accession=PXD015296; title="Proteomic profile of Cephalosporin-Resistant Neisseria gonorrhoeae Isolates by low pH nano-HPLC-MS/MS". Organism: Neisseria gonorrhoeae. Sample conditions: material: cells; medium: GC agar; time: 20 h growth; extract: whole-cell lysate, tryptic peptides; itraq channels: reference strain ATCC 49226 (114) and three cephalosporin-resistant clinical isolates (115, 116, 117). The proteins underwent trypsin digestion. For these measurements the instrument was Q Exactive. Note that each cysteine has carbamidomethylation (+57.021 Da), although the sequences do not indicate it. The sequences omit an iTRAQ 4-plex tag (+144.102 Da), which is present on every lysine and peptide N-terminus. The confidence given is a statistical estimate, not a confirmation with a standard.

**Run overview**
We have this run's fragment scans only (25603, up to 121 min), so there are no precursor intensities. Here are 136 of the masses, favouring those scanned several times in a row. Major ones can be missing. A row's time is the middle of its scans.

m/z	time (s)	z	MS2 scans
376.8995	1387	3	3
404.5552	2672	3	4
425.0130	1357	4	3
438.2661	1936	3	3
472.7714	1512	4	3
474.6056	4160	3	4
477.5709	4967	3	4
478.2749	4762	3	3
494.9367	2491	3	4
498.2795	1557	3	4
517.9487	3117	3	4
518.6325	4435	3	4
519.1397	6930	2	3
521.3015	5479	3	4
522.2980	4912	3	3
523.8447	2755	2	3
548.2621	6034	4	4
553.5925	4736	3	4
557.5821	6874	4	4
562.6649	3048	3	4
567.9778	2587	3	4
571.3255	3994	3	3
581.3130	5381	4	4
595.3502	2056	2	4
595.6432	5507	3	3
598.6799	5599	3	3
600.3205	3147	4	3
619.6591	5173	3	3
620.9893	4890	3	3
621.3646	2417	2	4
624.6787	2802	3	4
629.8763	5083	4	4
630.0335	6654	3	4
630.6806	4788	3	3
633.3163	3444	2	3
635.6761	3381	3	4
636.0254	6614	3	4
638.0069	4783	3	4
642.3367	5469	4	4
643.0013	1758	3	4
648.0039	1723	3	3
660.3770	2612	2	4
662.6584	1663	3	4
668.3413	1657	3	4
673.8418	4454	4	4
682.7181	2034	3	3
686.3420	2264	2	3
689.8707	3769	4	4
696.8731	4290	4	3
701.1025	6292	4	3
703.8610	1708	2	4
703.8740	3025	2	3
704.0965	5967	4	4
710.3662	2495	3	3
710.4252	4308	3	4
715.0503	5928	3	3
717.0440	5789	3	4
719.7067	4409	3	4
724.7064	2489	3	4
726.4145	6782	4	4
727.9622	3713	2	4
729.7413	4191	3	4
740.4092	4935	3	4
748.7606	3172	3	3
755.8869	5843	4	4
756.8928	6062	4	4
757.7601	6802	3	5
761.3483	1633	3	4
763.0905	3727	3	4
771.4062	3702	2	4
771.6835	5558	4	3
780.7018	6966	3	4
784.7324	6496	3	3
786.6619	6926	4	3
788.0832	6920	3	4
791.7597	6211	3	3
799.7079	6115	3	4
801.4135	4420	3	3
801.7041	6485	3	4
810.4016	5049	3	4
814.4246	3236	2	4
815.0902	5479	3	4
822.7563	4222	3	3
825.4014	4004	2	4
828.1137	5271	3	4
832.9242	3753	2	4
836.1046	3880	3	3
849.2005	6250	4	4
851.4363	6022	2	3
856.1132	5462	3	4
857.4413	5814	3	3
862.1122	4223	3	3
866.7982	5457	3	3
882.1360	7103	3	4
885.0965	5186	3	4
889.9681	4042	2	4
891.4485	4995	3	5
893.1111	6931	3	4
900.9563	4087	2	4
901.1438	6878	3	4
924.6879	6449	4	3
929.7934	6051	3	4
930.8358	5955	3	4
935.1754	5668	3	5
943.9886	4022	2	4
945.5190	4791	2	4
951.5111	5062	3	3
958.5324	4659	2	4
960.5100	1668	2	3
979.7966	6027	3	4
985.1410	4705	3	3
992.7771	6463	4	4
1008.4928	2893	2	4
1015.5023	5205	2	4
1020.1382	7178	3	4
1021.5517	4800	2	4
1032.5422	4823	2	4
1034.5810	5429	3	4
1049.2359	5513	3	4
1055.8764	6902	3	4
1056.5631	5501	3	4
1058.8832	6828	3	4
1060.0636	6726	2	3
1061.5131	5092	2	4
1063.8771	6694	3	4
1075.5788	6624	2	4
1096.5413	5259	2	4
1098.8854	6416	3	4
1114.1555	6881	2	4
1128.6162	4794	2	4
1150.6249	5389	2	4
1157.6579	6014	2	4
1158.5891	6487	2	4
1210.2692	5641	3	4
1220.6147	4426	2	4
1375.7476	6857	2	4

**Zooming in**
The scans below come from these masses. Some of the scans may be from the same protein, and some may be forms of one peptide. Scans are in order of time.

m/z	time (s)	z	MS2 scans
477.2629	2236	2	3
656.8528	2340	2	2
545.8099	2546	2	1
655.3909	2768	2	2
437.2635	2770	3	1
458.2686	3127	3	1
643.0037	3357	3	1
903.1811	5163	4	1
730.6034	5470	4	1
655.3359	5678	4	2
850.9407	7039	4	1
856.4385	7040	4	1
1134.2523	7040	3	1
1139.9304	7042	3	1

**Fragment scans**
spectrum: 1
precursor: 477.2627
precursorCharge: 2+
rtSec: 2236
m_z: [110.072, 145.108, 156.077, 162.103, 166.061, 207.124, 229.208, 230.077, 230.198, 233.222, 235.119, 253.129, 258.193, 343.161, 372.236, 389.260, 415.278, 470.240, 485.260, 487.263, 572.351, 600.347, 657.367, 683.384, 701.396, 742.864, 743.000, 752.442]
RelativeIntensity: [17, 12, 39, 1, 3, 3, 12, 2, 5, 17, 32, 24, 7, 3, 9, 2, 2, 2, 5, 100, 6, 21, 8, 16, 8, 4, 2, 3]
Proposed sequence: INDLTPH
Probability correct: 0.99
What each peak is:
mz,ion
156.08,y1 +H
253.13,y2 +P
258.19,b1 +I
372.24,b2 +N
487.26,b3 +D
600.35,b4 +L
701.40,b5 +T
235.12,y2-18
470.24,b3-17
683.38,b5-18
230.20,a1
572.35,a4
230.08,internal-ND
343.16,internal-NDL
110.07,H immonium
145.11,whole tag

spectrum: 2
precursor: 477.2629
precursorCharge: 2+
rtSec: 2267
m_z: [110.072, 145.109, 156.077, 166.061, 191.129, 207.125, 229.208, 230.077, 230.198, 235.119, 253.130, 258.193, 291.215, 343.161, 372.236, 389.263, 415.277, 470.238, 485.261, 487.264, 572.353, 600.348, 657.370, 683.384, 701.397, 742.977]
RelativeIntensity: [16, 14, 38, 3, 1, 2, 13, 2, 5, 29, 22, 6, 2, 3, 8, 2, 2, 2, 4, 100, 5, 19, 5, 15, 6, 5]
Same precursor as scan 1. The peaks in common include that scan's b1, b2, b3, b4, b5, y1 and y2.
Proposed sequence: INDLTPH
Probability correct: 0.99
What each peak is:
mz,ion
156.08,y1 +H
253.13,y2 +P
258.19,b1 +I
372.24,b2 +N
487.26,b3 +D
600.35,b4 +L
701.40,b5 +T
235.12,y2-18
470.24,b3-17
683.38,b5-18
230.20,a1
572.35,a4
230.08,internal-ND
343.16,internal-NDL
110.07,H immonium
145.11,whole tag

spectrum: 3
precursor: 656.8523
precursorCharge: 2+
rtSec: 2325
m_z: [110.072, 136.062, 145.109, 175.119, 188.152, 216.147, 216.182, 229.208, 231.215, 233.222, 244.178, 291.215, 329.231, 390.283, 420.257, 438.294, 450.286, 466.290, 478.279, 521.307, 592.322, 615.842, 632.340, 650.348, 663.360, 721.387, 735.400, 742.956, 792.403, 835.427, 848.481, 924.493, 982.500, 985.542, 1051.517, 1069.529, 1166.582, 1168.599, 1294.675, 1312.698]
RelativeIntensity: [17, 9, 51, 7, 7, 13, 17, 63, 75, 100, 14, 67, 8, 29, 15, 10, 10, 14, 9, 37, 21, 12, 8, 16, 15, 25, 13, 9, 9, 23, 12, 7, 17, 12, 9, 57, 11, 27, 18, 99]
Proposed sequence: VSFNAETEK
Probability correct: 0.99
What each peak is:
mz,ion
291.22,y1 +K
420.26,y2 +E
521.31,y3 +T
650.35,y4 +E
721.39,y5 +A
835.43,y6 +N
982.50,y7 +F
1069.53,y8 +S
244.18,b1 +V
478.28,b3 +SF
592.32,b4 +N
663.36,b5 +A
792.40,b6 +E
632.34,y4-18
1051.52,y8-18
216.18,a1
450.29,a3
1312.70,p
145.11,whole tag
Probably co-isolated: AIHIETDVK, 2+, precursor 657.39. Ions: b2 329.23, y2 390.28, b3 466.29, y5 735.40, y6 848.48, b7 924.49, y7 985.54

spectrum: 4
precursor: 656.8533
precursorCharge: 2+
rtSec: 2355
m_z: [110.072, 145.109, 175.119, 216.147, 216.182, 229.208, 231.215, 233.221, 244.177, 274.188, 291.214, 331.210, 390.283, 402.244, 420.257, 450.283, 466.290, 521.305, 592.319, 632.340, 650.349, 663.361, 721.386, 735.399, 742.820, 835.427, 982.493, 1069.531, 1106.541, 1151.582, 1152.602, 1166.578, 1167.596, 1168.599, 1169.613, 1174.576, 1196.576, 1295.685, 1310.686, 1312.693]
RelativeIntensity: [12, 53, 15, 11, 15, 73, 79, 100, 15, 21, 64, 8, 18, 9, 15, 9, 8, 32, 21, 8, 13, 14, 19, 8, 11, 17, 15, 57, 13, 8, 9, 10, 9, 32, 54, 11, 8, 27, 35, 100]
The same precursor as scan 3. Recurring here: scan 3's y1, y2, y3, y4, y5, y6, y7 and y8.
Proposed sequence: VSFNAETEK
Probability correct: 0.99
What each peak is:
mz,ion
291.21,y1 +K
420.26,y2 +E
521.31,y3 +T
650.35,y4 +E
721.39,y5 +A
835.43,y6 +N
982.49,y7 +F
1069.53,y8 +S
244.18,b1 +V
331.21,b2 +S
592.32,b4 +FN
663.36,b5 +A
274.19,y1-17
402.24,y2-18
632.34,y4-18
216.18,a1
450.28,a3
1312.69,p
145.11,whole tag

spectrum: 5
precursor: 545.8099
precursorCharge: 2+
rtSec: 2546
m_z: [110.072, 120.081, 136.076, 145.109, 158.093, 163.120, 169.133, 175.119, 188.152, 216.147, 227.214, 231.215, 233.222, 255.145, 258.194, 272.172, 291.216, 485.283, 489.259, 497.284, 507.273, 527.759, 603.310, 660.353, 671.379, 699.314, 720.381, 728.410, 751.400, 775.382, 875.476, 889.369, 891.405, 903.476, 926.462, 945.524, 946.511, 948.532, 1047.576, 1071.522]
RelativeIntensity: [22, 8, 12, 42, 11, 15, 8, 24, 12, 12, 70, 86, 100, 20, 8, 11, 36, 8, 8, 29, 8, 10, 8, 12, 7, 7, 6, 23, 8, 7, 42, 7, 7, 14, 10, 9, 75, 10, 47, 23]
Proposed sequence: AFGSVGGVPR
Probability correct: 0.99
What each peak is:
mz,ion
175.12,y1 +R
272.17,y2 +P
485.28,y5 +GGV
671.38,y7 +SV
728.41,y8 +G
875.48,y9 +F
216.15,b1 +A
507.27,b4 +FGS
720.38,b7 +VGG
158.09,y1-17
255.15,y2-17
489.26,b4-18
188.15,a1
120.08,F immonium
145.11,whole tag

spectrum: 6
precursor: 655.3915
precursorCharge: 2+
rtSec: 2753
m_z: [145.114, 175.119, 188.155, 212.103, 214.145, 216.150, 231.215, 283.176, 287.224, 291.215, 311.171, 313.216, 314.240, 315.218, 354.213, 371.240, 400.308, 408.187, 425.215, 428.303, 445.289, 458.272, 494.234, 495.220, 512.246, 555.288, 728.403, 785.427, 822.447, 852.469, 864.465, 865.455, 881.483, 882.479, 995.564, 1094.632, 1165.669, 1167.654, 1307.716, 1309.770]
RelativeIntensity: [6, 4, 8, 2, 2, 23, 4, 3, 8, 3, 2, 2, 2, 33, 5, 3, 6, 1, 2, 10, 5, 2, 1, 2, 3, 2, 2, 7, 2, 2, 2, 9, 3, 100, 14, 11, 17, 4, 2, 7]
Proposed sequence: AVIPGGVNSPVR
Probability correct: 0.99
What each peak is:
mz,ion
175.12,y1 +R
371.24,y3 +PV
458.27,y4 +S
728.40,y7 +GVN
785.43,y8 +G
882.48,y9 +P
995.56,y10 +I
1094.63,y11 +V
315.22,b2 +AV
428.30,b3 +I
354.21,y3-17
555.29,y5-17
864.47,y9-18
865.46,y9-17
287.22,a2
400.31,a3
1309.77,p
212.10,internal-PGG
311.17,internal-PGGV
425.22,internal-PGGVN
512.25,internal-PGGVNS

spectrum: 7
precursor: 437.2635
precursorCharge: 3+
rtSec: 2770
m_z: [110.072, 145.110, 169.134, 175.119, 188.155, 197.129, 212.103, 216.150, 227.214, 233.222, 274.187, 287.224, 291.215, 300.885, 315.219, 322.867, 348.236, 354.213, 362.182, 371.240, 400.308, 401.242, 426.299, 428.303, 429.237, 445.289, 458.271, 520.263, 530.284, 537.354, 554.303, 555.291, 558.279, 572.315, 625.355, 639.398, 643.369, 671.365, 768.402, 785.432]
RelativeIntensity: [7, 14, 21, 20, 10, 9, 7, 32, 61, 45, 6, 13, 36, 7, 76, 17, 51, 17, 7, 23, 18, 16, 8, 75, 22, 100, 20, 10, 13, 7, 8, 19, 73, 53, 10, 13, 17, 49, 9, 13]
Same neutral mass as scan 6, at another charge and at about the same time. The peaks in common include scan 6's b2, b3, y1, y3, y4 and y8.
Proposed sequence: AVIPGGVNSPVR
Probability correct: 0.99
What each peak is:
mz,ion
175.12,y1 +R
274.19,y2 +V
371.24,y3 +P
458.27,y4 +S
572.32,y5 +N
785.43,y8 +GGV
216.15,b1 +A
315.22,b2 +V
428.30,b3 +I
639.40,b6 +PGG
354.21,y3-17
554.30,y5-18
555.29,y5-17
768.40,y8-17
287.22,a2
400.31,a3
169.13,internal-PV-28
197.13,internal-PV
212.10,internal-PGG
145.11,whole tag

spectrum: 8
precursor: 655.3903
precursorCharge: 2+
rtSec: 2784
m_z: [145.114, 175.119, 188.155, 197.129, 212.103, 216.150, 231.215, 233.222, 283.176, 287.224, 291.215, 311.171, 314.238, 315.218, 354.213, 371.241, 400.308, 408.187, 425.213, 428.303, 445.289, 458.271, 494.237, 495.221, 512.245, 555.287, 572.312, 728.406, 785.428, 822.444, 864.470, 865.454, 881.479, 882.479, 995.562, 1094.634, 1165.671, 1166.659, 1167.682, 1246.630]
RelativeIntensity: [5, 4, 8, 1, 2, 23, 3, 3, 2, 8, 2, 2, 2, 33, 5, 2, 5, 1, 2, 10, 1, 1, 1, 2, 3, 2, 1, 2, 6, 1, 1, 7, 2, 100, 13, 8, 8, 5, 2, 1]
Same precursor as scan 6. Recurring here: scan 6's y1, y3, y4, y7, y8, y9, y10 and y11.
Proposed sequence: AVIPGGVNSPVR
Probability correct: 0.99
What each peak is:
mz,ion
175.12,y1 +R
371.24,y3 +PV
458.27,y4 +S
572.31,y5 +N
728.41,y7 +GV
785.43,y8 +G
882.48,y9 +P
995.56,y10 +I
1094.63,y11 +V
216.15,b1 +A
315.22,b2 +V
428.30,b3 +I
354.21,y3-17
555.29,y5-17
864.47,y9-18
865.45,y9-17
287.22,a2
400.31,a3
197.13,internal-PV
212.10,internal-PGG
311.17,internal-PGGV
425.21,internal-PGGVN
512.25,internal-PGGVNS

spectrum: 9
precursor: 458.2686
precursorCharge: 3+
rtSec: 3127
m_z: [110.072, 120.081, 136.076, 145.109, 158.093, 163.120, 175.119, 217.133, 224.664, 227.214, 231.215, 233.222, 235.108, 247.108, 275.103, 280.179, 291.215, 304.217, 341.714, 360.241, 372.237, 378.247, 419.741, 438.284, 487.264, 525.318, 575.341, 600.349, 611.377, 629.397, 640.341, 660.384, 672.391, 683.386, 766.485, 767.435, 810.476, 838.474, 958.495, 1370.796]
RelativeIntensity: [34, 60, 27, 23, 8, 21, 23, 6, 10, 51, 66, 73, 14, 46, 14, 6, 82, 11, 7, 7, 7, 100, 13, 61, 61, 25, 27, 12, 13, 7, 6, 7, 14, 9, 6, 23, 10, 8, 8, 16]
Against scan 2, the neutral mass is about 419.27 Da heavier. Recurring here: scan 2's b2, b3 and b4. Moved by the same mass: scan 2's y1 to 575.34 (y3 here), y2 to 672.39 (y4 here).
Proposed sequence: INDLTPHFK
Probability correct: 0.90
What each peak is:
mz,ion
291.22,y1 +K
438.28,y2 +F
575.34,y3 +H
672.39,y4 +P
372.24,b2 +IN
487.26,b3 +D
600.35,b4 +L
683.39,b5-18
110.07,H immonium
120.08,F immonium
145.11,whole tag

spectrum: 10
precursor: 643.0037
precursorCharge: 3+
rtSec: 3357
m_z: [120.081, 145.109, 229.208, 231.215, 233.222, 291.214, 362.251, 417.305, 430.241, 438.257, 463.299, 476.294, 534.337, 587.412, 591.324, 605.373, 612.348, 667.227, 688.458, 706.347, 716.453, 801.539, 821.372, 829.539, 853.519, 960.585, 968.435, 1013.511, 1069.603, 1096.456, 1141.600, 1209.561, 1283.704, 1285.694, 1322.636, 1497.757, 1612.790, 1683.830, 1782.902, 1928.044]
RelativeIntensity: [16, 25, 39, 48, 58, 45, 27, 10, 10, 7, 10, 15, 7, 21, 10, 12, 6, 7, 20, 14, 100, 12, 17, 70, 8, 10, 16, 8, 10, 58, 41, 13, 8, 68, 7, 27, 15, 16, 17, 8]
Proposed sequence: none found

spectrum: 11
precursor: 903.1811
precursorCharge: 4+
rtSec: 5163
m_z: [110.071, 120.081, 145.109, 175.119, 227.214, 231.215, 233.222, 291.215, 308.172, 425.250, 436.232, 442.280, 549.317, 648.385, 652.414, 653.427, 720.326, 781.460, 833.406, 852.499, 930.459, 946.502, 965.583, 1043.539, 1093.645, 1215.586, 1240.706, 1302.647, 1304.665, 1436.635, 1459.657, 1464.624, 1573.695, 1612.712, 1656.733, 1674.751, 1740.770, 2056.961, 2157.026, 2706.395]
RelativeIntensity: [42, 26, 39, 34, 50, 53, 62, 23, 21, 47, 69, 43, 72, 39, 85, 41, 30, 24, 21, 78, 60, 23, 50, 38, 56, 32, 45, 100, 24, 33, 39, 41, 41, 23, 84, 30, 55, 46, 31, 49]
Proposed sequence: AVGGSHYNIGDEDNTASGLSFAPMQLIQNTSDR
Probability correct: 0.90
What each peak is:
mz,ion
175.12,y1 +R
720.33,y6
833.41,y7 +I
946.50,y8 +L
1302.65,y11 +PMQ
930.46,b8
1043.54,b9 +I
1215.59,b11 +GD
1459.66,b13 +ED
1573.70,b14 +N
1674.75,b15 +T
1656.73,b15-18
110.07,H immonium
120.08,F immonium
145.11,whole tag
Probably co-isolated: YQIVGCTMDDHFQIAEPIPGIR, 3+, precursor 902.11. Ions: b2 436.23, y4 442.28, b3 549.32, b4 648.39, y6 652.41, y7 781.46, y8 852.50, y9 965.58, y11 1240.71, y18 2056.96

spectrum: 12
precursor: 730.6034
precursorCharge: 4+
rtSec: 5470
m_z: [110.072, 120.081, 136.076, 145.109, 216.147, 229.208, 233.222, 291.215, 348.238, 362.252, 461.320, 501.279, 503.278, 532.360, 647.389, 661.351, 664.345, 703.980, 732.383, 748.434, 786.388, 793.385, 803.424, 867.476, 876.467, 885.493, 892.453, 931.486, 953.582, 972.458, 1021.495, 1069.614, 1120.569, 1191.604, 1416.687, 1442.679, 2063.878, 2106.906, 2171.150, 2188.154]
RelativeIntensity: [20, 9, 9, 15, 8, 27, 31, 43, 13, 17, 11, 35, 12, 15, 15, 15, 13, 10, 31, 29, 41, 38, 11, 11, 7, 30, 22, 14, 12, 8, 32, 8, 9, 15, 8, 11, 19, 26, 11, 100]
Proposed sequence: no peptide assigned
A peptide near this m/z would explain some peaks: AVGEYEVEVALHTDAVAK, 3+, precursor 730.40. Ions: y1 291.22, y2 362.25, y3 461.32, b4 501.28, y4 532.36, y5 647.39, b5 664.35, y6 748.43, b6 793.39, y7 885.49, b7 892.45, b8 1021.50, y9 1069.61, b9 1120.57, b10 1191.60

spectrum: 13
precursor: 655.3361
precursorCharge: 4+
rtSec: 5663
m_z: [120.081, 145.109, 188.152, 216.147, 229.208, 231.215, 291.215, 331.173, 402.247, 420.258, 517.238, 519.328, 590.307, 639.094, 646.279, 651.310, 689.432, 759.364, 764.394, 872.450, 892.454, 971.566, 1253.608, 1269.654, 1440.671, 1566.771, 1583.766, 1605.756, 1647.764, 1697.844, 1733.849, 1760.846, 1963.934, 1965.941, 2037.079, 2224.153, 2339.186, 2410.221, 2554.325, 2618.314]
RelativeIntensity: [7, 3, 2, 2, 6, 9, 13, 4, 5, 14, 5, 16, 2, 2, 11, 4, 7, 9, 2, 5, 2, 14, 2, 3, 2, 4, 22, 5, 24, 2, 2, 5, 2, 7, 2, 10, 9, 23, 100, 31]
Proposed sequence: no confident match

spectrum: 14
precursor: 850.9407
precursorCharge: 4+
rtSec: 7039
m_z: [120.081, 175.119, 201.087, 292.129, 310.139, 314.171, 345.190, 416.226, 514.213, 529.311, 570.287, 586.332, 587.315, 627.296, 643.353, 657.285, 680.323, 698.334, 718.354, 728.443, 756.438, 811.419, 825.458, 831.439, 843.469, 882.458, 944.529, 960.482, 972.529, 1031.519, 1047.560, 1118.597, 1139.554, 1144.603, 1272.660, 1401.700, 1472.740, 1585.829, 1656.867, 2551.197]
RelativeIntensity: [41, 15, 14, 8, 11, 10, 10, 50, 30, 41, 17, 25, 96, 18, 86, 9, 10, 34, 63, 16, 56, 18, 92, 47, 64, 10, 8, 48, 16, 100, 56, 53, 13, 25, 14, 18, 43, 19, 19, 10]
Proposed sequence: EAALGGLSFGAPTEGEIAIAEQIAEIMPSVER
Probability correct: 0.99
What each peak is:
mz,ion
175.12,y1 +R
587.32,y5
718.35,y6 +M
831.44,y7 +I
960.48,y8 +E
1031.52,y9 +A
1144.60,y10 +I
1272.66,y11 +Q
1401.70,y12 +E
1472.74,y13 +A
1585.83,y14 +I
1656.87,y15 +A
345.19,b2 +EA
416.23,b3 +A
529.31,b4 +L
586.33,b5 +G
643.35,b6 +G
756.44,b7 +L
843.47,b8 +S
1047.56,b10 +FG
1118.60,b11 +A
570.29,y5-17
825.46,b8-18
972.53,b9-18
728.44,a7
201.09,internal-AE
292.13,internal-SFG
314.17,internal-EIA
514.21,internal-PTEGE
627.30,internal-PTEGEI
120.08,F immonium

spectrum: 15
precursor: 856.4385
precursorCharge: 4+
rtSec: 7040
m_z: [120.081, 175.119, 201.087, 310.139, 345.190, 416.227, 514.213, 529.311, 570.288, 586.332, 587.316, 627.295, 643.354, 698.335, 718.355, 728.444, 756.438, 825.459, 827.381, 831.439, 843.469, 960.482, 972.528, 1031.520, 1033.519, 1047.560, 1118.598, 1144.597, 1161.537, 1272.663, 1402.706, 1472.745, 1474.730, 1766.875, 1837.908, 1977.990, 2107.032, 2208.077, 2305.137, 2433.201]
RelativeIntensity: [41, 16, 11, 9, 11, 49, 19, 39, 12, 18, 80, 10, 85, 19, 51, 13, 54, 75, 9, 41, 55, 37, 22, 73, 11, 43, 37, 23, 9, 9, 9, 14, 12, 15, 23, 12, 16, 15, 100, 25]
Against scan 14, the neutral mass is about 21.99 Da heavier. The peaks in common include scan 14's y5, y6, y7, y8, y9, y10, y11 and y13.
Proposed sequence: EAALGGLSFGAPTEGEIAIAEQIAEIMPSVER plus a sodium ion in place of a proton (+21.982 Da), site not determined
Probability correct: 0.90
What each peak is:
mz,ion
175.12,y1 +R
587.32,y5
718.36,y6 +M
831.44,y7 +I
960.48,y8 +E
1031.52,y9 +A
1144.60,y10 +I
1272.66,y11 +Q
1472.75,y13 +AE
1977.99,y18
2107.03,y19 +E
2208.08,y20 +T
2305.14,y21 +P
2433.20,y23 +GA
345.19,b2 +EA
416.23,b3 +A
529.31,b4 +L
586.33,b5 +G
643.35,b6 +G
756.44,b7 +L
843.47,b8 +S
1047.56,b10 +FG
1118.60,b11 +A
1766.88,b17
1837.91,b18 +A
570.29,y5-17
825.46,b8-18
972.53,b9-18
728.44,a7
201.09,internal-AE
120.08,F immonium

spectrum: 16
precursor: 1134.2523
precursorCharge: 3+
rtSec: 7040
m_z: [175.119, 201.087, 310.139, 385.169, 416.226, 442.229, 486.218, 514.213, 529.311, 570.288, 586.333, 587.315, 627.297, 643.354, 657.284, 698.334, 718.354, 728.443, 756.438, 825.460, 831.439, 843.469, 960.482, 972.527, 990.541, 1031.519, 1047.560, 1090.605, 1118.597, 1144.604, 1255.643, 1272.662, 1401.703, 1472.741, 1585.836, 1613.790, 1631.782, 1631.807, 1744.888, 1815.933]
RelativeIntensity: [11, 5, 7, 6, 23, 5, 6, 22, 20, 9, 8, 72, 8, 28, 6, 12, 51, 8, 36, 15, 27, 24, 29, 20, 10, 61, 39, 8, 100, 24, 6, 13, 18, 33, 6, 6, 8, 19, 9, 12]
The same neutral mass as scan 14, in a different charge state and at about the same time. Recurring here: that scan's y7, y8, y9, y10, y11, y12, y13 and y14.
Proposed sequence: EAALGGLSFGAPTEGEIAIAEQIAEIMPSVER
Probability correct: 0.99
What each peak is:
mz,ion
175.12,y1 +R
587.32,y5
718.35,y6 +M
831.44,y7 +I
960.48,y8 +E
1031.52,y9 +A
1144.60,y10 +I
1272.66,y11 +Q
1401.70,y12 +E
1472.74,y13 +A
1585.84,y14 +I
416.23,b3 +EAA
529.31,b4 +L
586.33,b5 +G
643.35,b6 +G
756.44,b7 +L
843.47,b8 +S
990.54,b9 +F
1047.56,b10 +G
1118.60,b11 +A
1631.81,b16
1744.89,b17 +I
1815.93,b18 +A
570.29,y5-17
1255.64,y11-17
825.46,b8-18
972.53,b9-18
1613.79,b16-18
728.44,a7
1090.61,a11
201.09,internal-AE
385.17,internal-PTEG
442.23,internal-IAEQ
514.21,internal-PTEGE
627.30,internal-PTEGEI

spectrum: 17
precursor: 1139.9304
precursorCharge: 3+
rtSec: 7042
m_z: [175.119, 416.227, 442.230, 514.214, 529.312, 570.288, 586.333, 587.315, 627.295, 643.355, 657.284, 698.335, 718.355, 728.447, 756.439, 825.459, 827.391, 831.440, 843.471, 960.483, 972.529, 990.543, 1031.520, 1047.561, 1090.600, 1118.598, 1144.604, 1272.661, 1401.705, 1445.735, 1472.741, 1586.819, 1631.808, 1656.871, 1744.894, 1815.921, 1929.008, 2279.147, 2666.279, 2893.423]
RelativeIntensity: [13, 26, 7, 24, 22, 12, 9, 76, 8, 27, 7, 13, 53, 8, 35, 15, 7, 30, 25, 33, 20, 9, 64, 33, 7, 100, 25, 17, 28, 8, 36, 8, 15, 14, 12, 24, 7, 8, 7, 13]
Proposed sequence: EAALGGLSFGAP[Oxidation]TEGEIAIAEQIAEIMPSVER selected as M+1
Probability correct: 0.90
What each peak is:
mz,ion
175.12,y1 +R
587.32,y5
718.36,y6 +M
831.44,y7 +I
960.48,y8 +E
1031.52,y9 +A
1144.60,y10 +I
1272.66,y11 +Q
1401.71,y12 +E
1472.74,y13 +A
1656.87,y15 +AI
416.23,b3 +EAA
529.31,b4 +L
586.33,b5 +G
643.36,b6 +G
756.44,b7 +L
843.47,b8 +S
990.54,b9 +F
1047.56,b10 +G
1118.60,b11 +A
570.29,y5-17
825.46,b8-18
972.53,b9-18
728.45,a7
1090.60,a11
442.23,internal-IAEQ

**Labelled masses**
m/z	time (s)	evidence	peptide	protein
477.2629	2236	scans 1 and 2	INDLTPH	rpsO
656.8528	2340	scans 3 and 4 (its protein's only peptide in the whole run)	VSFNAETEK	Phage associated protein (A0AB74EQ09) (rests on one peptide)
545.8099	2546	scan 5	AFGSVGGVPR	hemL
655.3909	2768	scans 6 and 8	AVIPGGVNSPVR	hemL
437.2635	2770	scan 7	AVIPGGVNSPVR	hemL
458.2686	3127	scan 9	INDLTPHFK	rpsO
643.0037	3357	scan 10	no label	-
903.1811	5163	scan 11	AVGGSHYNIGDEDNTASGLSFAPMQLIQNTSDR	trbE
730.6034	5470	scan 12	no label	-
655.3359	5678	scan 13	no label	-
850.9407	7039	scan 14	EAALGGLSFGAPTEGEIAIAEQIAEIMPSVER	hemL
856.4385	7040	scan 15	EAALGGLSFGAPTEGEIAIAEQIAEIMPSVER + a sodium ion in place of a proton (+21.982 Da) (site open)	hemL
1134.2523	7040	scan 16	EAALGGLSFGAPTEGEIAIAEQIAEIMPSVER	hemL
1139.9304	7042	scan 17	EAALGGLSFGAP[Oxidation]TEGEIAIAEQIAEIMPSVER selected as M+1	hemL

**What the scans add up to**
- Scans 1, 2 and 9: 2 peptides of Small ribosomal subunit protein uS15 (rpsO, Q5FA41). These scans cover residues 36-44 of its 89 residues.
- Scans 5, 6, 7, 8, 14, 15, 16 and 17: 3 peptides of Glutamate-1-semialdehyde 2,1-aminomutase (hemL, A0AB74E9C8). These scans cover residues 13-34 and 77-108 of its 426 residues.